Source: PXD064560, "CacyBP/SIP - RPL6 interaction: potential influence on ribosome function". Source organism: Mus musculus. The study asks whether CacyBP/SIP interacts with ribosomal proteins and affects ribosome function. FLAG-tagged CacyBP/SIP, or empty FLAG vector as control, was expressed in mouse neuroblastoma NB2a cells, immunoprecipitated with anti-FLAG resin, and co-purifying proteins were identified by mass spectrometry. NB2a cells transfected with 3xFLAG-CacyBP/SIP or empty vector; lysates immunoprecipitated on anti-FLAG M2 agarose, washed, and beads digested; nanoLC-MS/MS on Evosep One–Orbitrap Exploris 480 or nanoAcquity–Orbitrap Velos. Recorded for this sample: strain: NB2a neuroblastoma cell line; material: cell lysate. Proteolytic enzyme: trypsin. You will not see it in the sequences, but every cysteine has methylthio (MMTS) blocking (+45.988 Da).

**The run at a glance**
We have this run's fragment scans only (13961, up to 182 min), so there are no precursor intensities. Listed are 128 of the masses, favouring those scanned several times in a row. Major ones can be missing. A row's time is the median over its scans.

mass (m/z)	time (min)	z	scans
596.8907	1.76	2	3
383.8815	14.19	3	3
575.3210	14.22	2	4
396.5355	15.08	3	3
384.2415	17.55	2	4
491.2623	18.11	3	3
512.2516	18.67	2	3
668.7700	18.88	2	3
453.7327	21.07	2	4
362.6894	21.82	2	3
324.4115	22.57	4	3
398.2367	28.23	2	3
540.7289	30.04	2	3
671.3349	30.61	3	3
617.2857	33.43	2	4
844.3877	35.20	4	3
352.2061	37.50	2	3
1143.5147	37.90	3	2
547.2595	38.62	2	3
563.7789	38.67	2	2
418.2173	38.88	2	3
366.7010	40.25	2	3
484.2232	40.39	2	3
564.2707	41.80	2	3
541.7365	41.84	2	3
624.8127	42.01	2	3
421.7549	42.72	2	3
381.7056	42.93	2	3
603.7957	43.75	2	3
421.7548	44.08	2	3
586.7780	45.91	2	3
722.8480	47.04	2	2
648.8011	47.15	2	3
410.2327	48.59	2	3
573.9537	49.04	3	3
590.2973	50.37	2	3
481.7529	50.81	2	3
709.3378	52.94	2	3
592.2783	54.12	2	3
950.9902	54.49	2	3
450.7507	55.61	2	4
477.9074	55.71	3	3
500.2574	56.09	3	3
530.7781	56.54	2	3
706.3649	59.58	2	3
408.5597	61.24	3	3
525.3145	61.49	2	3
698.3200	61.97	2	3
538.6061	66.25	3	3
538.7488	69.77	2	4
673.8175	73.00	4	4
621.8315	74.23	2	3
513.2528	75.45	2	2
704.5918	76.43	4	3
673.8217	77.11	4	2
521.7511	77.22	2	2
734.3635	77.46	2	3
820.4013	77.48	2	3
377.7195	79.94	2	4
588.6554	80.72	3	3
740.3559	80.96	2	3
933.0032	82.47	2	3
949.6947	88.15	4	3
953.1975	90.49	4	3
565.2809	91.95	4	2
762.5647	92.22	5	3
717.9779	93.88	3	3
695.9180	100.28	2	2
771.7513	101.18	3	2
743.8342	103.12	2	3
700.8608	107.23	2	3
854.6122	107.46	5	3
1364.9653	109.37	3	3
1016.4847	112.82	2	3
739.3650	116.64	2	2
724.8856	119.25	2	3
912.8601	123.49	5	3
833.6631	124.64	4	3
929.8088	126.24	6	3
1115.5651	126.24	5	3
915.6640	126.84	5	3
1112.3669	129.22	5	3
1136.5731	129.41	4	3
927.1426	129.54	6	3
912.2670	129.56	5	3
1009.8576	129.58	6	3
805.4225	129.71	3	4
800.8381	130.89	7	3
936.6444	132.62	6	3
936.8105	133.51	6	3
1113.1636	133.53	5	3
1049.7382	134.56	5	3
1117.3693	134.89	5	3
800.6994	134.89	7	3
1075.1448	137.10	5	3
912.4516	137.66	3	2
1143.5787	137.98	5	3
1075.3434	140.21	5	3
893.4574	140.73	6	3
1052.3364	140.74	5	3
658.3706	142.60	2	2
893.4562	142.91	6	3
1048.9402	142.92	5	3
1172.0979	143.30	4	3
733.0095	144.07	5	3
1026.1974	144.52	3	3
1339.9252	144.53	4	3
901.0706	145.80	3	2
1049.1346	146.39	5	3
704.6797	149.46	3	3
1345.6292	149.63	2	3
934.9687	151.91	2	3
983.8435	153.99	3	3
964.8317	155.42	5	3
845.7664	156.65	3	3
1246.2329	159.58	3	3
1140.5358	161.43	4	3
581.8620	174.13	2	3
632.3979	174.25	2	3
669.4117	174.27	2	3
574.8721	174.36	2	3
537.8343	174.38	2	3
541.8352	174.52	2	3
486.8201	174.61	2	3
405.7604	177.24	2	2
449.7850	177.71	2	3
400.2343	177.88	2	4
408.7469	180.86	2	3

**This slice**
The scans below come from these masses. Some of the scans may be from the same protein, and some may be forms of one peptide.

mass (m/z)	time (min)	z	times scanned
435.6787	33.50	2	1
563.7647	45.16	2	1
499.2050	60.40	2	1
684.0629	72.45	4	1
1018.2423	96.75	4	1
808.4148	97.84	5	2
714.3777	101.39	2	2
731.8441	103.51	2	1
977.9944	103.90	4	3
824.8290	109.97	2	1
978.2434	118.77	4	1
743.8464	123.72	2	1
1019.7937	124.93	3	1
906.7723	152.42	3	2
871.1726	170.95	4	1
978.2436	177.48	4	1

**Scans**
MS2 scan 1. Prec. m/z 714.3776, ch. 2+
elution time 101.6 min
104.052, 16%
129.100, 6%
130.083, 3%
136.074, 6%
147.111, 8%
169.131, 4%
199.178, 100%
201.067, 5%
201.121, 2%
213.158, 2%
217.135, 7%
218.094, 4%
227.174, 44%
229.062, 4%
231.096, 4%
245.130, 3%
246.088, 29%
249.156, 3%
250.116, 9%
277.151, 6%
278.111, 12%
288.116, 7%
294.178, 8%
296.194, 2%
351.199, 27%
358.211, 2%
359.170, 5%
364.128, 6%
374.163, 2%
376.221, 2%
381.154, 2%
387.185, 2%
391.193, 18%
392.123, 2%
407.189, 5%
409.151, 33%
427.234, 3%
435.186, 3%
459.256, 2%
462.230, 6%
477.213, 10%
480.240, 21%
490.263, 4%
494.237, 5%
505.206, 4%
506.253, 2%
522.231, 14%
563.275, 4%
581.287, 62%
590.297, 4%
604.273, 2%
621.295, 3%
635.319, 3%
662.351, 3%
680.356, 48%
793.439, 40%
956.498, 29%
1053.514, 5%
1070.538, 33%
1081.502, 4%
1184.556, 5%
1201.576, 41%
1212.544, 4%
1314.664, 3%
First choice: LIMNYLVTEGFK, probability 0.99
Protein: Glucose-induced degradation protein 8 homolog (Gid8, Q9D7M1)
Annotation:
104.052, 16% [M immonium]
129.100, 6% [y1-18]
130.083, 3% [y1-17]
136.074, 6% [Y immonium]
147.111, 8% [y1]
169.131, 4% [unknown]
199.178, 100% [a2]
201.067, 5% [unknown]
201.121, 2% [VT internal]
213.158, 2% [LV internal]
217.135, 7% [IM-28 internal]
218.094, 4% [MN-28 internal]
227.174, 44% [b2]
229.062, 4% [unknown]
231.096, 4% [TE internal]
245.130, 3% [IM internal]
246.088, 29% [MN internal]
249.156, 3% [unknown]
250.116, 9% [NY-28 internal]
277.151, 6% [y2-17]
278.111, 12% [NY internal]
288.116, 7% [TEG internal]
294.178, 8% [y2]
296.194, 2% [unknown]
351.199, 27% [y3]
358.211, 2% [b3]
359.170, 5% [IMN internal]
364.128, 6% [unknown]
374.163, 2% [unknown]
376.221, 2% [YLV internal]
381.154, 2% [unknown]
387.185, 2% [VTEG internal]
391.193, 18% [NYL internal]
392.123, 2% [unknown]
407.189, 5% [unknown]
409.151, 33% [MNY internal]
427.234, 3% [unknown]
435.186, 3% [TEGF internal]
459.256, 2% [unknown]
462.230, 6% [y4-18]
477.213, 10% [unknown]
480.240, 21% [y4]
490.263, 4% [NYLV internal]
494.237, 5% [unknown]
505.206, 4% [unknown]
506.253, 2% [unknown]
522.231, 14% [IMNY internal]
563.275, 4% [y5-18]
581.287, 62% [y5]
590.297, 4% [unknown]
604.273, 2% [unknown]
621.295, 3% [unknown]
635.319, 3% [b5]
662.351, 3% [y6-18]
680.356, 48% [y6]
793.439, 40% [y7]
956.498, 29% [y8]
1053.514, 5% [y9-17]
1070.538, 33% [y9]
1081.502, 4% [unknown]
1184.556, 5% [y10-17]
1201.576, 41% [y10]
1212.544, 4% [unknown]
1314.664, 3% [y11]

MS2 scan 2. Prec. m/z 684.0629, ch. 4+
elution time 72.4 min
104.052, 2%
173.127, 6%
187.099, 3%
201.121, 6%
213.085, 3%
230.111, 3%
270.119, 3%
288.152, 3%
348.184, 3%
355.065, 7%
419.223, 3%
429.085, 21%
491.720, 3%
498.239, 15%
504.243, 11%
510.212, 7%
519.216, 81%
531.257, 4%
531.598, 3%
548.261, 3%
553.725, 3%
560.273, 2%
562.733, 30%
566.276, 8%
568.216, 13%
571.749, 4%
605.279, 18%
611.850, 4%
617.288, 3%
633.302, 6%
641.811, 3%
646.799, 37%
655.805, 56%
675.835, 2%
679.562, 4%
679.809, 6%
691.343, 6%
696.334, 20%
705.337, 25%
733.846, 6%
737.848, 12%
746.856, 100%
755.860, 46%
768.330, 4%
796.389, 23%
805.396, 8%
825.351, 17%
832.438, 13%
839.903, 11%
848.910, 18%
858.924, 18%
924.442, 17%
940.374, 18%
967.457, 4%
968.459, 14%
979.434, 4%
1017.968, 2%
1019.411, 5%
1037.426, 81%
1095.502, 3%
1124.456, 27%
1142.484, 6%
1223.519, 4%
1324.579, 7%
First choice: TN(deam)HIGHTGYLNTVTVSPDGSLCASGGK, probability 0.85; alternatively other, probability 0.15
Protein: Small ribosomal subunit protein RACK1 (Rack1, P68040)
Annotation:
104.052, 2% [unknown]
173.127, 6% [TV-28 internal]
187.099, 3% [unknown]
201.121, 6% [TV internal]
213.085, 3% [PD internal]
230.111, 3% [unknown]
270.119, 3% [unknown]
288.152, 3% [TVS internal]
348.184, 3% [y4]
355.065, 7% [unknown]
419.223, 3% [y5]
429.085, 21% [unknown]
491.720, 3% [b9^2]
498.239, 15% [unknown]
504.243, 11% [b14^3]
510.212, 7% [y11-18^2]
519.216, 81% [y11^2]
531.257, 4% [unknown]
531.598, 3% [unknown]
548.261, 3% [b10^2]
553.725, 3% [y12-18^2]
560.273, 2% [unknown]
562.733, 30% [y12^2]
566.276, 8% [b16^3]
568.216, 13% [y6]
571.749, 4% [unknown]
605.279, 18% [b11^2]
611.850, 4% [unknown]
617.288, 3% [unknown]
633.302, 6% [unknown]
641.811, 3% [unknown]
646.799, 37% [b12-18^2]
655.805, 56% [b12^2]
675.835, 2% [unknown]
679.562, 4% [prec-18^4]
679.809, 6% [prec-17^4]
691.343, 6% [unknown]
696.334, 20% [b13-18^2]
705.337, 25% [b13^2]
733.846, 6% [unknown]
737.848, 12% [unknown]
746.856, 100% [b14-18^2]
755.860, 46% [b14^2]
768.330, 4% [y8]
796.389, 23% [b15-18^2]
805.396, 8% [b15^2]
825.351, 17% [y9]
832.438, 13% [unknown]
839.903, 11% [b16-18^2]
848.910, 18% [b16^2]
858.924, 18% [unknown]
924.442, 17% [unknown]
940.374, 18% [y10]
967.457, 4% [unknown]
968.459, 14% [unknown]
979.434, 4% [unknown]
1017.968, 2% [b20-18^2]
1019.411, 5% [y11-18]
1037.426, 81% [y11]
1095.502, 3% [b10]
1124.456, 27% [y12]
1142.484, 6% [unknown]
1223.519, 4% [y13]
1324.579, 7% [y14]

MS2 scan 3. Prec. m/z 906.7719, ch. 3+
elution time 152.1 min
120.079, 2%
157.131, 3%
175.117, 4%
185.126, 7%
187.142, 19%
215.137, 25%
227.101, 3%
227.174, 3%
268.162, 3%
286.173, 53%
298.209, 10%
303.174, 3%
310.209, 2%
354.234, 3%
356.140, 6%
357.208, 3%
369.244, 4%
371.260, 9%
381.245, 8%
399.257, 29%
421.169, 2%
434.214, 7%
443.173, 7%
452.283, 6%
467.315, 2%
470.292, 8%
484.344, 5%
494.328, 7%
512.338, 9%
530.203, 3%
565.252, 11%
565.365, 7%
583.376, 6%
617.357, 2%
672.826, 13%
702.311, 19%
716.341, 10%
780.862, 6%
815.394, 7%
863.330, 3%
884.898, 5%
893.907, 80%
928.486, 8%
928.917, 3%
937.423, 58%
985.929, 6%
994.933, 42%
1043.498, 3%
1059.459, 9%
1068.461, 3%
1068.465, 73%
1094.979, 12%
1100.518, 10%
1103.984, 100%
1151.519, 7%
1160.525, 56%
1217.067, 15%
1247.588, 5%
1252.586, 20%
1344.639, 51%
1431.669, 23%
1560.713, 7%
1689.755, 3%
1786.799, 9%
First choice: TLALLAFDSPEESPFGDLLHMMQR, probability 0.99
Protein: Glucose-induced degradation protein 8 homolog (Gid8, Q9D7M1)
Annotation:
120.079, 2% [F immonium]
157.131, 3% [LA-28 internal]
175.117, 4% [y1]
185.126, 7% [LA internal]
187.142, 19% [a2]
215.137, 25% [b2]
227.101, 3% [PE internal]
227.174, 3% [LL internal]
268.162, 3% [b3-18]
286.173, 53% [b3]
298.209, 10% [LAL internal]
303.174, 3% [y2]
310.209, 2% [unknown]
354.234, 3% [unknown]
356.140, 6% [PEE internal]
357.208, 3% [unknown]
369.244, 4% [ALLA internal]
371.260, 9% [a4]
381.245, 8% [b4-18]
399.257, 29% [b4]
421.169, 2% [AFDS internal]
434.214, 7% [y3]
443.173, 7% [SPEE internal]
452.283, 6% [unknown]
467.315, 2% [unknown]
470.292, 8% [unknown]
484.344, 5% [a5]
494.328, 7% [b5-18]
512.338, 9% [b5]
530.203, 3% [unknown]
565.252, 11% [y4]
565.365, 7% [b6-18]
583.376, 6% [b6]
617.357, 2% [unknown]
672.826, 13% [y11^2]
702.311, 19% [y5]
716.341, 10% [y12^2]
780.862, 6% [y13^2]
815.394, 7% [y6]
863.330, 3% [unknown]
884.898, 5% [y15-18^2]
893.907, 80% [y15^2]
928.486, 8% [unknown]
928.917, 3% [y16-17^2]
937.423, 58% [y16^2]
985.929, 6% [y17-18^2]
994.933, 42% [y17^2]
1043.498, 3% [y8]
1059.459, 9% [y18-18^2]
1068.461, 3% [unknown]
1068.465, 73% [y18^2]
1094.979, 12% [y19-18^2]
1100.518, 10% [y9]
1103.984, 100% [y19^2]
1151.519, 7% [y20-18^2]
1160.525, 56% [y20^2]
1217.067, 15% [y21^2]
1247.588, 5% [y10]
1252.586, 20% [y22^2]
1344.639, 51% [y11]
1431.669, 23% [y12]
1560.713, 7% [y13]
1689.755, 3% [y14]
1786.799, 9% [y15]

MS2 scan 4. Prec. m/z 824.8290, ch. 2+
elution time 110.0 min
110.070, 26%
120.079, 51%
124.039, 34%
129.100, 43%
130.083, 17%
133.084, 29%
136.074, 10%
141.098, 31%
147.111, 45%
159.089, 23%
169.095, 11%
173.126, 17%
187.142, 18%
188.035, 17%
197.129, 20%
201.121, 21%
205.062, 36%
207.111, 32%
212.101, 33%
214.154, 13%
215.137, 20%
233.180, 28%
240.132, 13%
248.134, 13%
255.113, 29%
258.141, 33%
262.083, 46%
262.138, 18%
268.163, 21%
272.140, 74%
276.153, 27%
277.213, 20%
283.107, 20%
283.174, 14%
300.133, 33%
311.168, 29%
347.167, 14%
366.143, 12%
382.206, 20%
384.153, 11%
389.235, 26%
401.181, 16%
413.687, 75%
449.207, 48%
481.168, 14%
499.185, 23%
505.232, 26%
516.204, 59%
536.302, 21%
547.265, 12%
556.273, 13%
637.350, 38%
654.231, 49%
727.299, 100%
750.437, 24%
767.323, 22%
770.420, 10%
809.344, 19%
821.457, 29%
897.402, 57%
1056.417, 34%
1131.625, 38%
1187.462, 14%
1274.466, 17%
First choice: GM(ox)GLSMGTMICGWDK, probability 0.99
Protein: Proteasome subunit beta type-5 (Psmb5, O55234)
Annotation:
110.070, 26% [unknown]
120.079, 51% [unknown]
124.039, 34% [unknown]
129.100, 43% [y1-18]
130.083, 17% [y1-17]
133.084, 29% [unknown]
136.074, 10% [unknown]
141.098, 31% [unknown]
147.111, 45% [y1]
159.089, 23% [W immonium]
169.095, 11% [unknown]
173.126, 17% [unknown]
187.142, 18% [unknown]
188.035, 17% [unknown]
197.129, 20% [unknown]
201.121, 21% [unknown]
205.062, 36% [b2]
207.111, 32% [unknown]
212.101, 33% [unknown]
214.154, 13% [unknown]
215.137, 20% [unknown]
233.180, 28% [unknown]
240.132, 13% [unknown]
248.134, 13% [unknown]
255.113, 29% [unknown]
258.141, 33% [unknown]
262.083, 46% [b3]
262.138, 18% [y2]
268.163, 21% [unknown]
272.140, 74% [unknown]
276.153, 27% [unknown]
277.213, 20% [unknown]
283.107, 20% [unknown]
283.174, 14% [unknown]
300.133, 33% [unknown]
311.168, 29% [b4-64]
347.167, 14% [unknown]
366.143, 12% [unknown]
382.206, 20% [unknown]
384.153, 11% [unknown]
389.235, 26% [unknown]
401.181, 16% [unknown]
413.687, 75% [unknown]
449.207, 48% [unknown]
481.168, 14% [unknown]
499.185, 23% [unknown]
505.232, 26% [y4]
516.204, 59% [unknown]
536.302, 21% [unknown]
547.265, 12% [unknown]
556.273, 13% [unknown]
637.350, 38% [unknown]
654.231, 49% [y5]
727.299, 100% [unknown]
750.437, 24% [unknown]
767.323, 22% [y6]
770.420, 10% [unknown]
809.344, 19% [unknown]
821.457, 29% [unknown]
897.402, 57% [unknown]
1056.417, 34% [y9]
1131.625, 38% [unknown]
1187.462, 14% [y10]
1274.466, 17% [unknown]

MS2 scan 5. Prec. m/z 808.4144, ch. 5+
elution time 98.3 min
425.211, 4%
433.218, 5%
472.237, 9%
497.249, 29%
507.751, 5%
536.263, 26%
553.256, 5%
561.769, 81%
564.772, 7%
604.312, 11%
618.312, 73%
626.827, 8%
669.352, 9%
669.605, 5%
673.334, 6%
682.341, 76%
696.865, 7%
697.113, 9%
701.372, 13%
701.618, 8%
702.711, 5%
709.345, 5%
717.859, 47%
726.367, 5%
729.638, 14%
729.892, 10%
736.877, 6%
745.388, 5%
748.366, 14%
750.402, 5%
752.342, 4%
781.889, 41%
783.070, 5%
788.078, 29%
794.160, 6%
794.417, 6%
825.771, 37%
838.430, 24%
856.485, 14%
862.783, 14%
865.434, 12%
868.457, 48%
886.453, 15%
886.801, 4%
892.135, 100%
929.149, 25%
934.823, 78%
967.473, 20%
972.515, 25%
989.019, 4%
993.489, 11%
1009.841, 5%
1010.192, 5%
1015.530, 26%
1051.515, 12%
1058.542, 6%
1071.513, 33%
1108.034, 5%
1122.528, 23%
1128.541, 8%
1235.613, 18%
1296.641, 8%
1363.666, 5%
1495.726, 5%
First choice: KLHDEEIQELQAQIQEQHVQIDVDVSKPDLTAALR picked at isotope +1, probability 0.45; alternatively KLHDEEIQELQAQIQ(deam)EQHVQIDVDVSKPDLTAALR, probability 0.30; alternatively KLHDEEIQELQAQIQEQ(deam)HVQIDVDVSKPDLTAALR, probability 0.05; alternatively other, probability 0.20
Protein: Vimentin (Vim, P20152)
Annotation for the first candidate:
425.211, 4% [unknown]
433.218, 5% [b7^2]
472.237, 9% [unknown]
497.249, 29% [b8^2]
507.751, 5% [unknown]
536.263, 26% [unknown]
553.256, 5% [b9-17^2]
561.769, 81% [b9^2]
564.772, 7% [unknown]
604.312, 11% [unknown]
618.312, 73% [b10^2]
626.827, 8% [unknown]
669.352, 9% [unknown]
669.605, 5% [unknown]
673.334, 6% [b11-18^2]
682.341, 76% [b11^2]
696.865, 7% [unknown]
697.113, 9% [unknown]
701.372, 13% [unknown]
701.618, 8% [unknown]
702.711, 5% [unknown]
709.345, 5% [b12-17^2]
717.859, 47% [b12^2]
726.367, 5% [unknown]
729.638, 14% [unknown]
729.892, 10% [unknown]
736.877, 6% [unknown]
745.388, 5% [y20^3]
748.366, 14% [unknown]
750.402, 5% [y14^2]
752.342, 4% [unknown]
781.889, 41% [b13^2]
783.070, 5% [unknown]
788.078, 29% [y21^3]
794.160, 6% [unknown]
794.417, 6% [unknown]
825.771, 37% [y22^3]
838.430, 24% [b14^2]
856.485, 14% [y8]
862.783, 14% [unknown]
865.434, 12% [b7]
868.457, 48% [y23^3]
886.453, 15% [unknown]
886.801, 4% [unknown]
892.135, 100% [y24^3]
929.149, 25% [unknown]
934.823, 78% [y25^3]
967.473, 20% [unknown]
972.515, 25% [y26^3]
989.019, 4% [unknown]
993.489, 11% [b8]
1009.841, 5% [unknown]
1010.192, 5% [unknown]
1015.530, 26% [y27^3]
1051.515, 12% [unknown]
1058.542, 6% [unknown]
1071.513, 33% [unknown]
1108.034, 5% [unknown]
1122.528, 23% [b9]
1128.541, 8% [unknown]
1235.613, 18% [b10]
1296.641, 8% [unknown]
1363.666, 5% [b11]
1495.726, 5% [unknown]

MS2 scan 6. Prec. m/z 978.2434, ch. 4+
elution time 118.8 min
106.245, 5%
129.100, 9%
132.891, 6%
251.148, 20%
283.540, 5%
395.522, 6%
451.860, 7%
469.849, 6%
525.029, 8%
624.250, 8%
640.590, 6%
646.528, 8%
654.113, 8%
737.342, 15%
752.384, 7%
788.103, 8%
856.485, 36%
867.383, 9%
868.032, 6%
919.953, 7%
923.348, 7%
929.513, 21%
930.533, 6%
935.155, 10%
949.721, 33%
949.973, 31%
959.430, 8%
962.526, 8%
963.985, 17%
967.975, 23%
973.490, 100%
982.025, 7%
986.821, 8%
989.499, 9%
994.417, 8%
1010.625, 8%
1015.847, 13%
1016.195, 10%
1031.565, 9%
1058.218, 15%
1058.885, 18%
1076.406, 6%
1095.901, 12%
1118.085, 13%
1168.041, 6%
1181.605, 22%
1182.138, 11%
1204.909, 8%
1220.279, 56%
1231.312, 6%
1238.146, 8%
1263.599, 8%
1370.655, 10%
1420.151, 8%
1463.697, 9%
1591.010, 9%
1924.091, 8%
First choice: LHDEEIQELQ(deam)AQIQEQHVQIDVDVSKPDLTAALR, probability 0.25; alternatively LHDEEIQELQAQ(deam)IQEQHVQIDVDVSKPDLTAALR, probability 0.20; alternatively LHDEEIQ(deam)ELQAQIQEQHVQIDVDVSKPDLTAALR, probability 0.20; alternatively LHDEEIQELQAQIQEQHVQIDVDVSKPDLTAALR picked at isotope +1, probability 0.10; alternatively other, probability 0.25
Protein: Vimentin (Vim, P20152), if the peptide is right
Annotation for the first candidate:
106.245, 5% [unknown]
129.100, 9% [unknown]
132.891, 6% [unknown]
251.148, 20% [b2]
283.540, 5% [unknown]
395.522, 6% [unknown]
451.860, 7% [unknown]
469.849, 6% [unknown]
525.029, 8% [unknown]
624.250, 8% [b5]
640.590, 6% [unknown]
646.528, 8% [unknown]
654.113, 8% [unknown]
737.342, 15% [b6]
752.384, 7% [unknown]
788.103, 8% [unknown]
856.485, 36% [y8]
867.383, 9% [unknown]
868.032, 6% [unknown]
919.953, 7% [unknown]
923.348, 7% [unknown]
929.513, 21% [unknown]
930.533, 6% [unknown]
935.155, 10% [y25^3]
949.721, 33% [unknown]
949.973, 31% [y33^4]
959.430, 8% [unknown]
962.526, 8% [unknown]
963.985, 17% [unknown]
967.975, 23% [unknown]
973.490, 100% [unknown]
982.025, 7% [unknown]
986.821, 8% [unknown]
989.499, 9% [unknown]
994.417, 8% [unknown]
1010.625, 8% [unknown]
1015.847, 13% [y27^3]
1016.195, 10% [unknown]
1031.565, 9% [unknown]
1058.218, 15% [unknown]
1058.885, 18% [unknown]
1076.406, 6% [unknown]
1095.901, 12% [unknown]
1118.085, 13% [unknown]
1168.041, 6% [unknown]
1181.605, 22% [y21^2]
1182.138, 11% [unknown]
1204.909, 8% [unknown]
1220.279, 56% [unknown]
1231.312, 6% [unknown]
1238.146, 8% [y22^2]
1263.599, 8% [b21^2]
1370.655, 10% [b23^2]
1420.151, 8% [b24^2]
1463.697, 9% [b25^2]
1591.010, 9% [unknown]
1924.091, 8% [unknown]

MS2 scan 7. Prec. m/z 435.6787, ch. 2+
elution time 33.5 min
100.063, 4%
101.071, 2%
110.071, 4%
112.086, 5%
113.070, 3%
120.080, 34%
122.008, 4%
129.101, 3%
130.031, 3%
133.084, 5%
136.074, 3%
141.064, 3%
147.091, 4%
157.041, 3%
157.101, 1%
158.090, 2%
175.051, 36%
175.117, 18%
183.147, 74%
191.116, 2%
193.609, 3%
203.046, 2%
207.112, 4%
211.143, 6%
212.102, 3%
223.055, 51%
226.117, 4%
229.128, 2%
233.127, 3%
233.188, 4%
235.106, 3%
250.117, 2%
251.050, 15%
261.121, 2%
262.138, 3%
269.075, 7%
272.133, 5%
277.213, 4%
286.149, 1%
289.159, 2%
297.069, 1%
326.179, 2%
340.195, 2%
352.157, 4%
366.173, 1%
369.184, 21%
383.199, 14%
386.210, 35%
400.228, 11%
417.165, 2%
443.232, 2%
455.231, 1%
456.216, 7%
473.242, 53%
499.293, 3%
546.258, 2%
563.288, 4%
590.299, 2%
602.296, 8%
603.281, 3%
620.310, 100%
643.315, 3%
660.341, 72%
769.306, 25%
First choice: TCFSPNR, probability 0.99
Protein: Eukaryotic translation initiation factor 3 subunit F (Eif3f, Q9DCH4)
Annotation:
100.063, 4% [unknown]
101.071, 2% [unknown]
110.071, 4% [unknown]
112.086, 5% [R-17 immonium]
113.070, 3% [unknown]
120.080, 34% [F immonium]
122.008, 4% [unknown]
129.101, 3% [unknown]
130.031, 3% [unknown]
133.084, 5% [unknown]
136.074, 3% [unknown]
141.064, 3% [unknown]
147.091, 4% [unknown]
157.041, 3% [unknown]
157.101, 1% [unknown]
158.090, 2% [y1-17]
175.051, 36% [unknown]
175.117, 18% [y1]
183.147, 74% [unknown]
191.116, 2% [unknown]
193.609, 3% [unknown]
203.046, 2% [unknown]
207.112, 4% [FS-28 internal]
211.143, 6% [unknown]
212.102, 3% [PN internal]
223.055, 51% [a2]
226.117, 4% [unknown]
229.128, 2% [unknown]
233.127, 3% [unknown]
233.188, 4% [unknown]
235.106, 3% [FS internal]
250.117, 2% [unknown]
251.050, 15% [b2]
261.121, 2% [unknown]
262.138, 3% [unknown]
269.075, 7% [CF-28 internal]
272.133, 5% [y2-17]
277.213, 4% [unknown]
286.149, 1% [unknown]
289.159, 2% [y2]
297.069, 1% [CF internal]
326.179, 2% [unknown]
340.195, 2% [unknown]
352.157, 4% [unknown]
366.173, 1% [unknown]
369.184, 21% [y3-17]
383.199, 14% [unknown]
386.210, 35% [y3]
400.228, 11% [unknown]
417.165, 2% [unknown]
443.232, 2% [unknown]
455.231, 1% [y4-18]
456.216, 7% [y4-17]
473.242, 53% [y4]
499.293, 3% [unknown]
546.258, 2% [unknown]
563.288, 4% [unknown]
590.299, 2% [unknown]
602.296, 8% [y5-18]
603.281, 3% [y5-17]
620.310, 100% [y5]
643.315, 3% [unknown]
660.341, 72% [unknown]
769.306, 25% [y6]

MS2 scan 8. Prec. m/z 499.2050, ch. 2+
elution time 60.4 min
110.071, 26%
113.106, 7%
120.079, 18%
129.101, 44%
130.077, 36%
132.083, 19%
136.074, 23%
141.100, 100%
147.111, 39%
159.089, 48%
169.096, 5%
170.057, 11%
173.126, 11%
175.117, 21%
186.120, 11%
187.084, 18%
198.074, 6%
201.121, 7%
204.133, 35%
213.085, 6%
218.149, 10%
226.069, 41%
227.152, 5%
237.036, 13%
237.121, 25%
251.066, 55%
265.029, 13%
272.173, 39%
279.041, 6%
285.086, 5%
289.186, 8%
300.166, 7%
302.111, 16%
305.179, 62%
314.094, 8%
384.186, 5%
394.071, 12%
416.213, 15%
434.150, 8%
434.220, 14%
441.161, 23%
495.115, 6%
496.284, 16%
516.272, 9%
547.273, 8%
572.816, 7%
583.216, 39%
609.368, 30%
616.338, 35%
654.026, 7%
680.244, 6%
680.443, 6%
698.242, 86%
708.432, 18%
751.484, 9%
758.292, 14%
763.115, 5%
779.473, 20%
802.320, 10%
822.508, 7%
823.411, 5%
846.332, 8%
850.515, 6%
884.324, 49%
First choice: LWDCETGK, probability 0.99
Protein: Eukaryotic translation initiation factor 3 subunit I (Eif3i, Q9QZD9)
Annotation:
110.071, 26% [unknown]
113.106, 7% [unknown]
120.079, 18% [unknown]
129.101, 44% [y1-18]
130.077, 36% [unknown]
132.083, 19% [unknown]
136.074, 23% [unknown]
141.100, 100% [unknown]
147.111, 39% [y1]
159.089, 48% [W immonium]
169.096, 5% [unknown]
170.057, 11% [unknown]
173.126, 11% [unknown]
175.117, 21% [unknown]
186.120, 11% [unknown]
187.084, 18% [unknown]
198.074, 6% [unknown]
201.121, 7% [unknown]
204.133, 35% [y2]
213.085, 6% [unknown]
218.149, 10% [unknown]
226.069, 41% [unknown]
227.152, 5% [unknown]
237.036, 13% [unknown]
237.121, 25% [unknown]
251.066, 55% [unknown]
265.029, 13% [unknown]
272.173, 39% [a2]
279.041, 6% [unknown]
285.086, 5% [unknown]
289.186, 8% [unknown]
300.166, 7% [b2]
302.111, 16% [unknown]
305.179, 62% [y3]
314.094, 8% [unknown]
384.186, 5% [unknown]
394.071, 12% [DCE internal]
416.213, 15% [y4-18]
434.150, 8% [y7-17^2]
434.220, 14% [y4]
441.161, 23% [unknown]
495.115, 6% [DCET internal]
496.284, 16% [unknown]
516.272, 9% [unknown]
547.273, 8% [unknown]
572.816, 7% [unknown]
583.216, 39% [y5]
609.368, 30% [unknown]
616.338, 35% [unknown]
654.026, 7% [unknown]
680.244, 6% [unknown]
680.443, 6% [unknown]
698.242, 86% [y6]
708.432, 18% [unknown]
751.484, 9% [unknown]
758.292, 14% [unknown]
763.115, 5% [unknown]
779.473, 20% [unknown]
802.320, 10% [unknown]
822.508, 7% [unknown]
823.411, 5% [unknown]
846.332, 8% [unknown]
850.515, 6% [unknown]
884.324, 49% [y7]

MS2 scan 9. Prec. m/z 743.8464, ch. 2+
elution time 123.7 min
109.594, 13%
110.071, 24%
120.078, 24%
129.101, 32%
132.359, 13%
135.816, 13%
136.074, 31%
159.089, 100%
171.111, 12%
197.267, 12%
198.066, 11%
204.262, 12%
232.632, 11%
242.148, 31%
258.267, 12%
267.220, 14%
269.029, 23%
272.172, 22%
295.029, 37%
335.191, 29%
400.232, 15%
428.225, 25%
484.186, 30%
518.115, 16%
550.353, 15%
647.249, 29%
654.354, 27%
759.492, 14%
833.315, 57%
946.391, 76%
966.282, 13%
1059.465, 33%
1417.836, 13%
First choice: GALWILGEYCSTK, probability 0.99
Protein: Coatomer subunit beta (Copb1, Q9JIF7)
Annotation:
109.594, 13% [unknown]
110.071, 24% [unknown]
120.078, 24% [unknown]
129.101, 32% [y1-18]
132.359, 13% [unknown]
135.816, 13% [unknown]
136.074, 31% [Y immonium]
159.089, 100% [W immonium]
171.111, 12% [LG internal]
197.267, 12% [unknown]
198.066, 11% [unknown]
204.262, 12% [unknown]
232.632, 11% [unknown]
242.148, 31% [b3]
258.267, 12% [unknown]
267.220, 14% [unknown]
269.029, 23% [unknown]
272.172, 22% [unknown]
295.029, 37% [unknown]
335.191, 29% [y3]
400.232, 15% [a4]
428.225, 25% [b4]
484.186, 30% [y4]
518.115, 16% [unknown]
550.353, 15% [unknown]
647.249, 29% [y5]
654.354, 27% [unknown]
759.492, 14% [unknown]
833.315, 57% [y7]
946.391, 76% [y8]
966.282, 13% [unknown]
1059.465, 33% [y9]
1417.836, 13% [unknown]

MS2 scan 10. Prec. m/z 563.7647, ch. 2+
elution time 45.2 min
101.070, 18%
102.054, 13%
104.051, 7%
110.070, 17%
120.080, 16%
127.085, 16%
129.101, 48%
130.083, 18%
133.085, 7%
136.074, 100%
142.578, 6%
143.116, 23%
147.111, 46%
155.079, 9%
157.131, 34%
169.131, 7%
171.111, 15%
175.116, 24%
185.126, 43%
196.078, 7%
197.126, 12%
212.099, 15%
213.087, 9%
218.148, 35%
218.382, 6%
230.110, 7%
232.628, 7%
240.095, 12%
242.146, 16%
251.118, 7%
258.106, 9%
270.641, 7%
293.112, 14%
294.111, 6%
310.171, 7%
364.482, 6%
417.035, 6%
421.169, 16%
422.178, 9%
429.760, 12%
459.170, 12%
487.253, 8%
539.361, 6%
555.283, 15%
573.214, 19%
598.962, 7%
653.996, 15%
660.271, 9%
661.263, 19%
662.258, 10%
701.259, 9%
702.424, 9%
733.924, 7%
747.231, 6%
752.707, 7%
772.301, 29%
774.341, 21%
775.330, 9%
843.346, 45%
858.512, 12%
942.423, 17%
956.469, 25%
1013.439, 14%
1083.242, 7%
First choice: IAVAAQNCYK, probability 0.99
Protein: Triosephosphate isomerase (Tpi1, P17751)
Annotation:
101.070, 18% [Q immonium]
102.054, 13% [unknown]
104.051, 7% [unknown]
110.070, 17% [unknown]
120.080, 16% [unknown]
127.085, 16% [unknown]
129.101, 48% [y1-18]
130.083, 18% [y1-17]
133.085, 7% [unknown]
136.074, 100% [Y immonium]
142.578, 6% [unknown]
143.116, 23% [unknown]
147.111, 46% [y1]
155.079, 9% [unknown]
157.131, 34% [a2]
169.131, 7% [unknown]
171.111, 15% [unknown]
175.116, 24% [unknown]
185.126, 43% [b2]
196.078, 7% [unknown]
197.126, 12% [unknown]
212.099, 15% [unknown]
213.087, 9% [unknown]
218.148, 35% [unknown]
218.382, 6% [unknown]
230.110, 7% [unknown]
232.628, 7% [unknown]
240.095, 12% [unknown]
242.146, 16% [AVA internal]
251.118, 7% [unknown]
258.106, 9% [unknown]
270.641, 7% [unknown]
293.112, 14% [unknown]
294.111, 6% [unknown]
310.171, 7% [y2]
364.482, 6% [unknown]
417.035, 6% [unknown]
421.169, 16% [unknown]
422.178, 9% [y7^2]
429.760, 12% [unknown]
459.170, 12% [y3]
487.253, 8% [unknown]
539.361, 6% [unknown]
555.283, 15% [unknown]
573.214, 19% [y4]
598.962, 7% [unknown]
653.996, 15% [unknown]
660.271, 9% [unknown]
661.263, 19% [unknown]
662.258, 10% [unknown]
701.259, 9% [y5]
702.424, 9% [unknown]
733.924, 7% [unknown]
747.231, 6% [unknown]
752.707, 7% [unknown]
772.301, 29% [y6]
774.341, 21% [unknown]
775.330, 9% [unknown]
843.346, 45% [y7]
858.512, 12% [unknown]
942.423, 17% [y8]
956.469, 25% [unknown]
1013.439, 14% [y9]
1083.242, 7% [unknown]

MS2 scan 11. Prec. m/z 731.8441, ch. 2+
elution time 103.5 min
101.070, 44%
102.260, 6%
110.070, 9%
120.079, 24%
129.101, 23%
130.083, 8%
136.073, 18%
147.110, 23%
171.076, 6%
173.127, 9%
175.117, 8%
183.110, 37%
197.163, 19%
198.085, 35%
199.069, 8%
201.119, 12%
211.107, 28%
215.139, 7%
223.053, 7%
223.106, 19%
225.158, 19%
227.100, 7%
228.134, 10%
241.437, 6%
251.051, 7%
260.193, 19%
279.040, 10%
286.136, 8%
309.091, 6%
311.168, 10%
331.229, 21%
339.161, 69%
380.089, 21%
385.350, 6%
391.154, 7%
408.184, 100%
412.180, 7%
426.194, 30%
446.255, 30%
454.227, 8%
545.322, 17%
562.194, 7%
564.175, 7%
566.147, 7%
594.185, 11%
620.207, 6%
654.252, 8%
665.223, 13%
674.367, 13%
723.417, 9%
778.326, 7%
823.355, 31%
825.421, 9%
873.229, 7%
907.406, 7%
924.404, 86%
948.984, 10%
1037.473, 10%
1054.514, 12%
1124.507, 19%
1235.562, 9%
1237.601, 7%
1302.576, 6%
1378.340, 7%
First choice: (pyro)-QVQSLTCEVDALK, probability 0.99
Protein: Vimentin (Vim, P20152)
Annotation:
101.070, 44% [Q immonium]
102.260, 6% [unknown]
110.070, 9% [unknown]
120.079, 24% [unknown]
129.101, 23% [y1-18]
130.083, 8% [y1-17]
136.073, 18% [unknown]
147.110, 23% [y1]
171.076, 6% [unknown]
173.127, 9% [SL-28 internal]
175.117, 8% [unknown]
183.110, 37% [a2]
197.163, 19% [unknown]
198.085, 35% [unknown]
199.069, 8% [unknown]
201.119, 12% [SL internal]
211.107, 28% [b2]
215.139, 7% [unknown]
223.053, 7% [TC-28 internal]
223.106, 19% [unknown]
225.158, 19% [unknown]
227.100, 7% [unknown]
228.134, 10% [unknown]
241.437, 6% [unknown]
251.051, 7% [TC internal]
260.193, 19% [y2]
279.040, 10% [unknown]
286.136, 8% [VDA internal]
309.091, 6% [unknown]
311.168, 10% [a3]
331.229, 21% [y3]
339.161, 69% [b3]
380.089, 21% [TCE internal]
385.350, 6% [unknown]
391.154, 7% [unknown]
408.184, 100% [b4-18]
412.180, 7% [y7^2]
426.194, 30% [b4]
446.255, 30% [y4]
454.227, 8% [unknown]
545.322, 17% [y5]
562.194, 7% [unknown]
564.175, 7% [unknown]
566.147, 7% [unknown]
594.185, 11% [unknown]
620.207, 6% [unknown]
654.252, 8% [unknown]
665.223, 13% [unknown]
674.367, 13% [y6]
723.417, 9% [unknown]
778.326, 7% [unknown]
823.355, 31% [y7]
825.421, 9% [unknown]
873.229, 7% [unknown]
907.406, 7% [unknown]
924.404, 86% [y8]
948.984, 10% [unknown]
1037.473, 10% [unknown]
1054.514, 12% [unknown]
1124.507, 19% [y10]
1235.562, 9% [y11-17]
1237.601, 7% [unknown]
1302.576, 6% [unknown]
1378.340, 7% [unknown]

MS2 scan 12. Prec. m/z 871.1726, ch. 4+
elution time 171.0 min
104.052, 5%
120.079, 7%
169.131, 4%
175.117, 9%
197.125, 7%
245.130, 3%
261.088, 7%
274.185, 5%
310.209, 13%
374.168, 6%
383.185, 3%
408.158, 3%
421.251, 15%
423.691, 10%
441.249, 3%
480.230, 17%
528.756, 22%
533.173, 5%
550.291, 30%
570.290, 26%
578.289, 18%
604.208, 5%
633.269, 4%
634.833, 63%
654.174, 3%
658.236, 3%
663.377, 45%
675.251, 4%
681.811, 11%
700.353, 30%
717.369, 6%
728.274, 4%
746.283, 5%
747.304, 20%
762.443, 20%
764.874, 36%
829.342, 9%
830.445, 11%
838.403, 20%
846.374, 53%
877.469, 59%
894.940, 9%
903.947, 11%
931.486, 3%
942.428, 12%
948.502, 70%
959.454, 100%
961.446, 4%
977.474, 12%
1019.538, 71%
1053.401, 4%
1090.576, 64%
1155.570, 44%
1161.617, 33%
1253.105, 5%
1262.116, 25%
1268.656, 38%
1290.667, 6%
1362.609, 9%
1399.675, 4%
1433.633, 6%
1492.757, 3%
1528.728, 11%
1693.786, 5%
First choice: FPDMAANVIPVLMEFLSDSNEAAAADVLEFVR, probability 0.75; alternatively PFDMAANVIPVLMEFLSDSNEAAAADVLEFVR, probability 0.20
Protein: Coatomer subunit beta (Copb1, Q9JIF7), if the peptide is right
Annotation for the first candidate:
104.052, 5% [M immonium]
120.079, 7% [F immonium]
169.131, 4% [PV-28 internal]
175.117, 9% [y1]
197.125, 7% [PV internal]
245.130, 3% [b2]
261.088, 7% [ME internal]
274.185, 5% [y2]
310.209, 13% [VIP internal]
374.168, 6% [LME internal]
383.185, 3% [unknown]
408.158, 3% [unknown]
421.251, 15% [y3]
423.691, 10% [unknown]
441.249, 3% [PVLM internal]
480.230, 17% [unknown]
528.756, 22% [unknown]
533.173, 5% [unknown]
550.291, 30% [y4]
570.290, 26% [PVLME internal]
578.289, 18% [unknown]
604.208, 5% [unknown]
633.269, 4% [b6]
634.833, 63% [unknown]
654.174, 3% [unknown]
658.236, 3% [unknown]
663.377, 45% [y5]
675.251, 4% [unknown]
681.811, 11% [unknown]
700.353, 30% [unknown]
717.369, 6% [unknown]
728.274, 4% [unknown]
746.283, 5% [unknown]
747.304, 20% [b7]
762.443, 20% [y6]
764.874, 36% [unknown]
829.342, 9% [b8-17]
830.445, 11% [unknown]
838.403, 20% [y16-18^2]
846.374, 53% [b8]
877.469, 59% [y7]
894.940, 9% [y17-18^2]
903.947, 11% [y17^2]
931.486, 3% [y8-17]
942.428, 12% [b9-17]
948.502, 70% [y8]
959.454, 100% [b9]
961.446, 4% [unknown]
977.474, 12% [y18^2]
1019.538, 71% [y9]
1053.401, 4% [unknown]
1090.576, 64% [y10]
1155.570, 44% [b11]
1161.617, 33% [y11]
1253.105, 5% [y23-18^2]
1262.116, 25% [y23^2]
1268.656, 38% [b12]
1290.667, 6% [y12]
1362.609, 9% [unknown]
1399.675, 4% [b13]
1433.633, 6% [unknown]
1492.757, 3% [unknown]
1528.728, 11% [b14]
1693.786, 5% [y16]

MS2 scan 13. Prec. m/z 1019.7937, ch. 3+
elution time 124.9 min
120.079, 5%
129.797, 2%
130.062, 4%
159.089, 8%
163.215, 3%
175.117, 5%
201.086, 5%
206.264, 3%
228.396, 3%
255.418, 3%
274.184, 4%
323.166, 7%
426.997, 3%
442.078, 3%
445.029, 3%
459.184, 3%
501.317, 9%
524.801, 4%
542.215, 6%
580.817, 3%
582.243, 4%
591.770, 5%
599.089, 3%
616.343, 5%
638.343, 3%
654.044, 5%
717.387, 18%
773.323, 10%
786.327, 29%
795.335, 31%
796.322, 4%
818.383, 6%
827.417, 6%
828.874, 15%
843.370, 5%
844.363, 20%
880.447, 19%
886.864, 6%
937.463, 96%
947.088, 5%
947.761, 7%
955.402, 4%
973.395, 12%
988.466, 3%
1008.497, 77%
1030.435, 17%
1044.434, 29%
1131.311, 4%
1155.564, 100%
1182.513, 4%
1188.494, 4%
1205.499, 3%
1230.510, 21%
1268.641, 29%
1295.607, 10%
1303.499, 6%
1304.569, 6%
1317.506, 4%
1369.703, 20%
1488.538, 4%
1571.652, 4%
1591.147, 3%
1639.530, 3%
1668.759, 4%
First choice: AEPPQCTSLAWSADGQTLFAGYTDNLVR, probability 0.99
Protein: Small ribosomal subunit protein RACK1 (Rack1, P68040)
Annotation:
120.079, 5% [F immonium]
129.797, 2% [unknown]
130.062, 4% [unknown]
159.089, 8% [W immonium]
163.215, 3% [unknown]
175.117, 5% [y1]
201.086, 5% [b2]
206.264, 3% [unknown]
228.396, 3% [unknown]
255.418, 3% [unknown]
274.184, 4% [y2]
323.166, 7% [PPQ internal]
426.997, 3% [unknown]
442.078, 3% [unknown]
445.029, 3% [unknown]
459.184, 3% [unknown]
501.317, 9% [y4]
524.801, 4% [unknown]
542.215, 6% [unknown]
580.817, 3% [unknown]
582.243, 4% [unknown]
591.770, 5% [unknown]
599.089, 3% [unknown]
616.343, 5% [y5]
638.343, 3% [unknown]
654.044, 5% [unknown]
717.387, 18% [y6]
773.323, 10% [unknown]
786.327, 29% [unknown]
795.335, 31% [unknown]
796.322, 4% [unknown]
818.383, 6% [unknown]
827.417, 6% [unknown]
828.874, 15% [unknown]
843.370, 5% [unknown]
844.363, 20% [unknown]
880.447, 19% [y7]
886.864, 6% [unknown]
937.463, 96% [y8]
947.088, 5% [unknown]
947.761, 7% [unknown]
955.402, 4% [b9-18]
973.395, 12% [b9]
988.466, 3% [unknown]
1008.497, 77% [y9]
1030.435, 17% [unknown]
1044.434, 29% [b10]
1131.311, 4% [unknown]
1155.564, 100% [y10]
1182.513, 4% [unknown]
1188.494, 4% [unknown]
1205.499, 3% [unknown]
1230.510, 21% [b11]
1268.641, 29% [y11]
1295.607, 10% [unknown]
1303.499, 6% [unknown]
1304.569, 6% [unknown]
1317.506, 4% [unknown]
1369.703, 20% [y12]
1488.538, 4% [unknown]
1571.652, 4% [unknown]
1591.147, 3% [unknown]
1639.530, 3% [unknown]
1668.759, 4% [unknown]

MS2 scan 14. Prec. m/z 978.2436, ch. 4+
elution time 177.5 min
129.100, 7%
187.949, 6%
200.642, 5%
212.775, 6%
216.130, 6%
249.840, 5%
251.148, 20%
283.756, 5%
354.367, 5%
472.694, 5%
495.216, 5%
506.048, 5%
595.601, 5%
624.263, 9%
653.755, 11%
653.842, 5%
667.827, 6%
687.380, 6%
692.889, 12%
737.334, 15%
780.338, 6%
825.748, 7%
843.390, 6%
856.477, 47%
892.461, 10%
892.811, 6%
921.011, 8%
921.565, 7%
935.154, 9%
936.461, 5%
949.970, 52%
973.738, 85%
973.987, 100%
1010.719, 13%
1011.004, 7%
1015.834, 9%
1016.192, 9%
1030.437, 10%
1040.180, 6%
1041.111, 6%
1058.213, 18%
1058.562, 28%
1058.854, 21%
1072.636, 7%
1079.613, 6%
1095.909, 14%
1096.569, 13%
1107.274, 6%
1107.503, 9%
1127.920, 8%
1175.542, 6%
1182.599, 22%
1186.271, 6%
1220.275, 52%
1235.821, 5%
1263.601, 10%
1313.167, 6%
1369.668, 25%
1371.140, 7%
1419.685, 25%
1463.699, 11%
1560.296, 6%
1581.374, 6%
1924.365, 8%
First choice: LHDEEIQELQAQIQEQHVQ(deam)IDVDVSKPDLTAALR, probability 0.25; alternatively LHDEEIQELQAQIQEQHVQIDVDVSKPDLTAALR picked at isotope +1, probability 0.20; alternatively LHDEEIQELQ(deam)AQIQEQHVQIDVDVSKPDLTAALR, probability 0.10; alternatively LHDEEIQELQAQ(deam)IQEQHVQIDVDVSKPDLTAALR, probability 0.10; alternatively other, probability 0.35
Protein: Vimentin (Vim, P20152), if the peptide is right
Annotation for the first candidate:
129.100, 7% [unknown]
187.949, 6% [unknown]
200.642, 5% [unknown]
212.775, 6% [unknown]
216.130, 6% [unknown]
249.840, 5% [unknown]
251.148, 20% [b2]
283.756, 5% [unknown]
354.367, 5% [unknown]
472.694, 5% [unknown]
495.216, 5% [b4]
506.048, 5% [unknown]
595.601, 5% [unknown]
624.263, 9% [b5]
653.755, 11% [unknown]
653.842, 5% [unknown]
667.827, 6% [unknown]
687.380, 6% [unknown]
692.889, 12% [y13^2]
737.334, 15% [b6]
780.338, 6% [unknown]
825.748, 7% [unknown]
843.390, 6% [unknown]
856.477, 47% [y8]
892.461, 10% [y24^3]
892.811, 6% [unknown]
921.011, 8% [y17^2]
921.565, 7% [unknown]
935.154, 9% [y25^3]
936.461, 5% [unknown]
949.970, 52% [y33^4]
973.738, 85% [prec-18^4]
973.987, 100% [prec-17^4]
1010.719, 13% [unknown]
1011.004, 7% [unknown]
1015.834, 9% [unknown]
1016.192, 9% [unknown]
1030.437, 10% [unknown]
1040.180, 6% [unknown]
1041.111, 6% [unknown]
1058.213, 18% [unknown]
1058.562, 28% [y28^3]
1058.854, 21% [unknown]
1072.636, 7% [unknown]
1079.613, 6% [unknown]
1095.909, 14% [unknown]
1096.569, 13% [unknown]
1107.274, 6% [unknown]
1107.503, 9% [unknown]
1127.920, 8% [unknown]
1175.542, 6% [unknown]
1182.599, 22% [unknown]
1186.271, 6% [unknown]
1220.275, 52% [unknown]
1235.821, 5% [unknown]
1263.601, 10% [b21^2]
1313.167, 6% [b22^2]
1369.668, 25% [unknown]
1371.140, 7% [unknown]
1419.685, 25% [unknown]
1463.699, 11% [b25^2]
1560.296, 6% [unknown]
1581.374, 6% [unknown]
1924.365, 8% [unknown]

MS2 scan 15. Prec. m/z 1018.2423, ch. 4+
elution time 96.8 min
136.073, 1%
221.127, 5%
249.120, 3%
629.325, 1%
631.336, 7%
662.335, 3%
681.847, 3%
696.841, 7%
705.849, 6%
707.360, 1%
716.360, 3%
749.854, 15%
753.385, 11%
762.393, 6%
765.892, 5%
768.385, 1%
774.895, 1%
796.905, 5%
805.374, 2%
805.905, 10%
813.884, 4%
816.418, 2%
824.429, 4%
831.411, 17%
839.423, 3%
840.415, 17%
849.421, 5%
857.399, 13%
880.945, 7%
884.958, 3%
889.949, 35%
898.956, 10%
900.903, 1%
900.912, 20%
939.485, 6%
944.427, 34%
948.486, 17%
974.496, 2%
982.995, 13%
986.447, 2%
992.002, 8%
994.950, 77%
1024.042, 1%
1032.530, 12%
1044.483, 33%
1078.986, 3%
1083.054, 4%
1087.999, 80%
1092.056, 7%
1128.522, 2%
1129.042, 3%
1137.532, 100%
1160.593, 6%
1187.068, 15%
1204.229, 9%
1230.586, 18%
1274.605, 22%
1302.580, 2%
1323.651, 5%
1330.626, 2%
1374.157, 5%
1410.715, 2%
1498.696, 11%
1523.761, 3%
First choice: TFPSVRQSSGLYSLSSVVSVTSSSQPVTCNVAHPATNTK, probability 0.99
Annotation:
136.073, 1% [Y immonium]
221.127, 5% [a2]
249.120, 3% [b2]
629.325, 1% [unknown]
631.336, 7% [y6]
662.335, 3% [b12^2]
681.847, 3% [unknown]
696.841, 7% [b13-18^2]
705.849, 6% [b13^2]
707.360, 1% [unknown]
716.360, 3% [unknown]
749.854, 15% [y14^2]
753.385, 11% [b14-18^2]
762.393, 6% [b14^2]
765.892, 5% [unknown]
768.385, 1% [y7]
774.895, 1% [unknown]
796.905, 5% [b15-18^2]
805.374, 2% [y15-17^2]
805.905, 10% [b15^2]
813.884, 4% [y15^2]
816.418, 2% [b7]
824.429, 4% [unknown]
831.411, 17% [unknown]
839.423, 3% [y8]
840.415, 17% [b16-18^2]
849.421, 5% [b16^2]
857.399, 13% [y16^2]
880.945, 7% [unknown]
884.958, 3% [unknown]
889.949, 35% [b17-18^2]
898.956, 10% [b17^2]
900.903, 1% [unknown]
900.912, 20% [y17^2]
939.485, 6% [b18-18^2]
944.427, 34% [y18^2]
948.486, 17% [b18^2]
974.496, 2% [unknown]
982.995, 13% [b19-18^2]
986.447, 2% [y19-17^2]
992.002, 8% [b19^2]
994.950, 77% [y19^2]
1024.042, 1% [unknown]
1032.530, 12% [b20-18^2]
1044.483, 33% [y20^2]
1078.986, 3% [y21-18^2]
1083.054, 4% [b21-18^2]
1087.999, 80% [y21^2]
1092.056, 7% [b21^2]
1128.522, 2% [y22-18^2]
1129.042, 3% [unknown]
1137.532, 100% [y22^2]
1160.593, 6% [b11]
1187.068, 15% [y23^2]
1204.229, 9% [unknown]
1230.586, 18% [y24^2]
1274.605, 22% [y37^3]
1302.580, 2% [y12]
1323.651, 5% [b12]
1330.626, 2% [y26^2]
1374.157, 5% [y27^2]
1410.715, 2% [unknown]
1498.696, 11% [y14]
1523.761, 3% [b14]

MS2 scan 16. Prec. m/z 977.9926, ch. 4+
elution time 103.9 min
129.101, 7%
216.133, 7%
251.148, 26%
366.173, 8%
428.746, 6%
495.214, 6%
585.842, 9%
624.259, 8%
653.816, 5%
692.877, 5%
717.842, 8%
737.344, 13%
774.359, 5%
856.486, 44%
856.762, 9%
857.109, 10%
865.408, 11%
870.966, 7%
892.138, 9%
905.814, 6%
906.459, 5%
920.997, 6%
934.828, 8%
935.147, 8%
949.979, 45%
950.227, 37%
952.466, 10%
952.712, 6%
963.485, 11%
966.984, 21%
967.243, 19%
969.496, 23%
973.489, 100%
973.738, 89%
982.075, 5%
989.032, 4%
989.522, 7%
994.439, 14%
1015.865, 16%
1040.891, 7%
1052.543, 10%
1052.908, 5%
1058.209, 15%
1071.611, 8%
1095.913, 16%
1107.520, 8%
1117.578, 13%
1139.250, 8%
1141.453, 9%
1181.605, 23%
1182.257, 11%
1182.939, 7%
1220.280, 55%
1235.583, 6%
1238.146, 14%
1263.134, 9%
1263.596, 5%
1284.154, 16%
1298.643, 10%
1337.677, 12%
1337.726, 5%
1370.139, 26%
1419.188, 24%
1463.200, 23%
First choice: LHDEEIQELQAQIQEQHVQIDVDVSKPDLTAALR, probability 0.99
Protein: Vimentin (Vim, P20152)
Annotation:
129.101, 7% [unknown]
216.133, 7% [SK internal]
251.148, 26% [b2]
366.173, 8% [b3]
428.746, 6% [y8^2]
495.214, 6% [b4]
585.842, 9% [y11^2]
624.259, 8% [b5]
653.816, 5% [b11^2]
692.877, 5% [y13^2]
717.842, 8% [b12^2]
737.344, 13% [b6]
774.359, 5% [unknown]
856.486, 44% [y8]
856.762, 9% [unknown]
857.109, 10% [unknown]
865.408, 11% [b7]
870.966, 7% [y16^2]
892.138, 9% [y24^3]
905.814, 6% [unknown]
906.459, 5% [unknown]
920.997, 6% [unknown]
934.828, 8% [y25^3]
935.147, 8% [unknown]
949.979, 45% [unknown]
950.227, 37% [unknown]
952.466, 10% [unknown]
952.712, 6% [unknown]
963.485, 11% [unknown]
966.984, 21% [unknown]
967.243, 19% [unknown]
969.496, 23% [unknown]
973.489, 100% [prec-18^4]
973.738, 89% [prec-17^4]
982.075, 5% [unknown]
989.032, 4% [y18^2]
989.522, 7% [unknown]
994.439, 14% [b8]
1015.865, 16% [unknown]
1040.891, 7% [unknown]
1052.543, 10% [unknown]
1052.908, 5% [unknown]
1058.209, 15% [y28^3]
1071.611, 8% [y10]
1095.913, 16% [y29^3]
1107.520, 8% [b9]
1117.578, 13% [y20^2]
1139.250, 8% [unknown]
1141.453, 9% [unknown]
1181.605, 23% [y21^2]
1182.257, 11% [unknown]
1182.939, 7% [unknown]
1220.280, 55% [y32^3]
1235.583, 6% [b10]
1238.146, 14% [y22^2]
1263.134, 9% [b21^2]
1263.596, 5% [unknown]
1284.154, 16% [unknown]
1298.643, 10% [unknown]
1337.677, 12% [unknown]
1337.726, 5% [y24^2]
1370.139, 26% [b23^2]
1419.188, 24% [unknown]
1463.200, 23% [b25^2]

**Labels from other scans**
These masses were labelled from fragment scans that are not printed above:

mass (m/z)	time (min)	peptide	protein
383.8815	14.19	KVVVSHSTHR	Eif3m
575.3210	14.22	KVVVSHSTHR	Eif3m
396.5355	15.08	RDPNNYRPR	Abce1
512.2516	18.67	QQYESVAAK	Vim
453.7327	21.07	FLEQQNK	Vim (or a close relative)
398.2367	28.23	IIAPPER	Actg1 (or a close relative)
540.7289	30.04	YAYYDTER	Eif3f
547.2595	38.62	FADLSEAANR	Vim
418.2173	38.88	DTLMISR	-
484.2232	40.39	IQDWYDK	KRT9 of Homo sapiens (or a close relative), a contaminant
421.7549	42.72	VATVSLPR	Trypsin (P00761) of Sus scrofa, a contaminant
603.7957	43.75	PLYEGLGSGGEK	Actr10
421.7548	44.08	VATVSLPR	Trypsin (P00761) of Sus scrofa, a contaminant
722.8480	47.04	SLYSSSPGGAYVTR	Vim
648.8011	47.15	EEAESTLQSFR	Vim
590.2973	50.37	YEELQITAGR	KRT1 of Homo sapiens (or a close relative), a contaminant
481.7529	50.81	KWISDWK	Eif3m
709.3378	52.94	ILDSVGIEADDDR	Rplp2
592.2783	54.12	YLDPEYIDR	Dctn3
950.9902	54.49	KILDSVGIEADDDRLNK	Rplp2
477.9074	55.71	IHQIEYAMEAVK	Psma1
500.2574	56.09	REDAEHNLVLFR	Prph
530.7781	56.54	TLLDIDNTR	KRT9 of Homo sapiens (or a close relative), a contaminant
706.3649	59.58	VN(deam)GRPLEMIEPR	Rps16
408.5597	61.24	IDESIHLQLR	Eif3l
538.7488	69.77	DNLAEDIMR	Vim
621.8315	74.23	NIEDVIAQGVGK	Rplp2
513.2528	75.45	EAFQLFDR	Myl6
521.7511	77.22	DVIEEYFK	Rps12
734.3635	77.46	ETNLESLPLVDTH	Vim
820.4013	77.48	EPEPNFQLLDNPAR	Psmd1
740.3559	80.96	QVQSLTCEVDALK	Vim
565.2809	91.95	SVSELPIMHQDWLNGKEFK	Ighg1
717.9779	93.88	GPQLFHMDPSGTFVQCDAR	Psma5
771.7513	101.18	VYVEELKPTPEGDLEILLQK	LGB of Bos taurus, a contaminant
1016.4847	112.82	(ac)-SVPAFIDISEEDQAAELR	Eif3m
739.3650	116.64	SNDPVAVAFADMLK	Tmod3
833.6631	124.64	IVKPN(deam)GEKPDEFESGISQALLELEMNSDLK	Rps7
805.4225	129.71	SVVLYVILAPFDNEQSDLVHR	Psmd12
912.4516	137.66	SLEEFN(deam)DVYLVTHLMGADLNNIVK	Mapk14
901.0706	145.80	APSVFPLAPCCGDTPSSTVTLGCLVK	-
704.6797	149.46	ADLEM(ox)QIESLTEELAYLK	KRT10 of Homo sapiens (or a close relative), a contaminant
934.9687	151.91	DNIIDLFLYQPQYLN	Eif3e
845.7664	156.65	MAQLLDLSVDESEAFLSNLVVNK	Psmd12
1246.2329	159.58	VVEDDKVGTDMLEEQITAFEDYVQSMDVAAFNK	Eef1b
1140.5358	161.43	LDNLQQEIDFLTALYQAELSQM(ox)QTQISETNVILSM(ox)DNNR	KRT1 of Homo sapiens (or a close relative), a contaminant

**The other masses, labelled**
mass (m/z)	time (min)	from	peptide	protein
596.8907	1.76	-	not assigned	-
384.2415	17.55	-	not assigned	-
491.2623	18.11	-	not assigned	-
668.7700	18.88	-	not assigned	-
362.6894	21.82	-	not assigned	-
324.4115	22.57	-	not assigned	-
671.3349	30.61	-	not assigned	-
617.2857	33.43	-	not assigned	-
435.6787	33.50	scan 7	TCFSPNR	Eif3f
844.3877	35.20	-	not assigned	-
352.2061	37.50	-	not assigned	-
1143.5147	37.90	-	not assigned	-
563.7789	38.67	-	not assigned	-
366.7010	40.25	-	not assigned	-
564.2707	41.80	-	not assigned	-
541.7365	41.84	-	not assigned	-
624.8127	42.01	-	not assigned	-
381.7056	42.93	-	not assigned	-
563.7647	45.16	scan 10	IAVAAQNCYK	Tpi1
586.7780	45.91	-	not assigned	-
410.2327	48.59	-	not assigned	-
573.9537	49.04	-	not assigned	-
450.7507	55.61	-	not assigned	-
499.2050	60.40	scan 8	LWDCETGK	Eif3i
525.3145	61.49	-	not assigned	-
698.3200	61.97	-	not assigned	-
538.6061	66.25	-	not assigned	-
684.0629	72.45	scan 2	TN(deam)HIGHTGYLNTVTVSPDGSLCASGGK	Rack1
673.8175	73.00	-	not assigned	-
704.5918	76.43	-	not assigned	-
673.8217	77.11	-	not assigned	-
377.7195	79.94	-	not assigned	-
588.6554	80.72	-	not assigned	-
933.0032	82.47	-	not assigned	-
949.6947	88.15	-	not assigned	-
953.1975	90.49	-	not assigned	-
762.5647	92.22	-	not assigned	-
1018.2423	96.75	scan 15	TFPSVRQSSGLYSLSSVVSVTSSSQPVTCNVAHPATNTK	-
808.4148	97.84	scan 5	KLHDEEIQELQAQIQEQHVQIDVDVSKPDLTAALR picked at isotope +1 (modification uncertain)	Vim
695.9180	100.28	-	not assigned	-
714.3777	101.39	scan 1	LIMNYLVTEGFK	Gid8
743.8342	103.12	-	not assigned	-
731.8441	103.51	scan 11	(pyro)-QVQSLTCEVDALK	Vim
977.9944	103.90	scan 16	LHDEEIQELQAQIQEQHVQIDVDVSKPDLTAALR	Vim
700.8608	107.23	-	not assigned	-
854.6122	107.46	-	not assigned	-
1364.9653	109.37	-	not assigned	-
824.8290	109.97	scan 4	GM(ox)GLSMGTMICGWDK	Psmb5
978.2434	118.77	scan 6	LHDEEIQELQ(deam)AQIQEQHVQIDVDVSKPDLTAALR (only a guess)	Vim, if the peptide is right
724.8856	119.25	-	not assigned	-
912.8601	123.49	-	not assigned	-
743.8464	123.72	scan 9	GALWILGEYCSTK	Copb1
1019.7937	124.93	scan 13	AEPPQCTSLAWSADGQTLFAGYTDNLVR	Rack1
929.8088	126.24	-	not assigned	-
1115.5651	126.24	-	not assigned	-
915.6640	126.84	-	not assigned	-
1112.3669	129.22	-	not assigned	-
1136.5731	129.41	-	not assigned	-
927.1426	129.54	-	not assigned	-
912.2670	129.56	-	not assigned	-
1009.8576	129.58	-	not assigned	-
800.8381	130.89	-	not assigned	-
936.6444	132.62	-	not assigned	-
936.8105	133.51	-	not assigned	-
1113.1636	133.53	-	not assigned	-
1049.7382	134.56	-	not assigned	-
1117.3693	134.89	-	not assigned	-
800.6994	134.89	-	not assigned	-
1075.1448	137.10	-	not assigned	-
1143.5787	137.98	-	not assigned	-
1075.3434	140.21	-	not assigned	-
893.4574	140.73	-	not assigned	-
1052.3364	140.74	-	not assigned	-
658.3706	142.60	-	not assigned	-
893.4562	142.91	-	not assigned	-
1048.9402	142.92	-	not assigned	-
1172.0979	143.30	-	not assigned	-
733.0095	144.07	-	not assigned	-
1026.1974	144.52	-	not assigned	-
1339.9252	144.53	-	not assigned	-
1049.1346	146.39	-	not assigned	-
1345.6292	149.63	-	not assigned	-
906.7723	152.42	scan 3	TLALLAFDSPEESPFGDLLHMMQR	Gid8
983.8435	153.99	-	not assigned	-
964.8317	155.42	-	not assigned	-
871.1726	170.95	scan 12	FPDMAANVIPVLMEFLSDSNEAAAADVLEFVR (uncertain)	Copb1, if the peptide is right
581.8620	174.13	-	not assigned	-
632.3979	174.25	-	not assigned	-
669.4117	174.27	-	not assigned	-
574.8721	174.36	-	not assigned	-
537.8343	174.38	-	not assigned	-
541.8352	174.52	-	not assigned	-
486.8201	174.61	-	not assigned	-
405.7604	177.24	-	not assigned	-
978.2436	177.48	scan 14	LHDEEIQELQAQIQEQHVQ(deam)IDVDVSKPDLTAALR (only a guess)	Vim, if the peptide is right
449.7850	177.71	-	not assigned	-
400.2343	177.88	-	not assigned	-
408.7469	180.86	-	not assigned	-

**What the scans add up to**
- Scans 1 and 3: 2 peptides of Glucose-induced degradation protein 8 homolog (Gid8, Q9D7M1). These scans cover residues 32-43 and 146-169 of its 228 residues.
- Scans 2 and 13: 2 peptides of Small ribosomal subunit protein RACK1 (Rack1, P68040). These scans cover residues 186-212 and 281-308 of its 317 residues.
- Scans 5, 11 and 16: 3 peptides of Vimentin (Vim, P20152). These scans cover residues 236-270 and 322-334 of its 466 residues. Scans 6 and 14 may belong here too.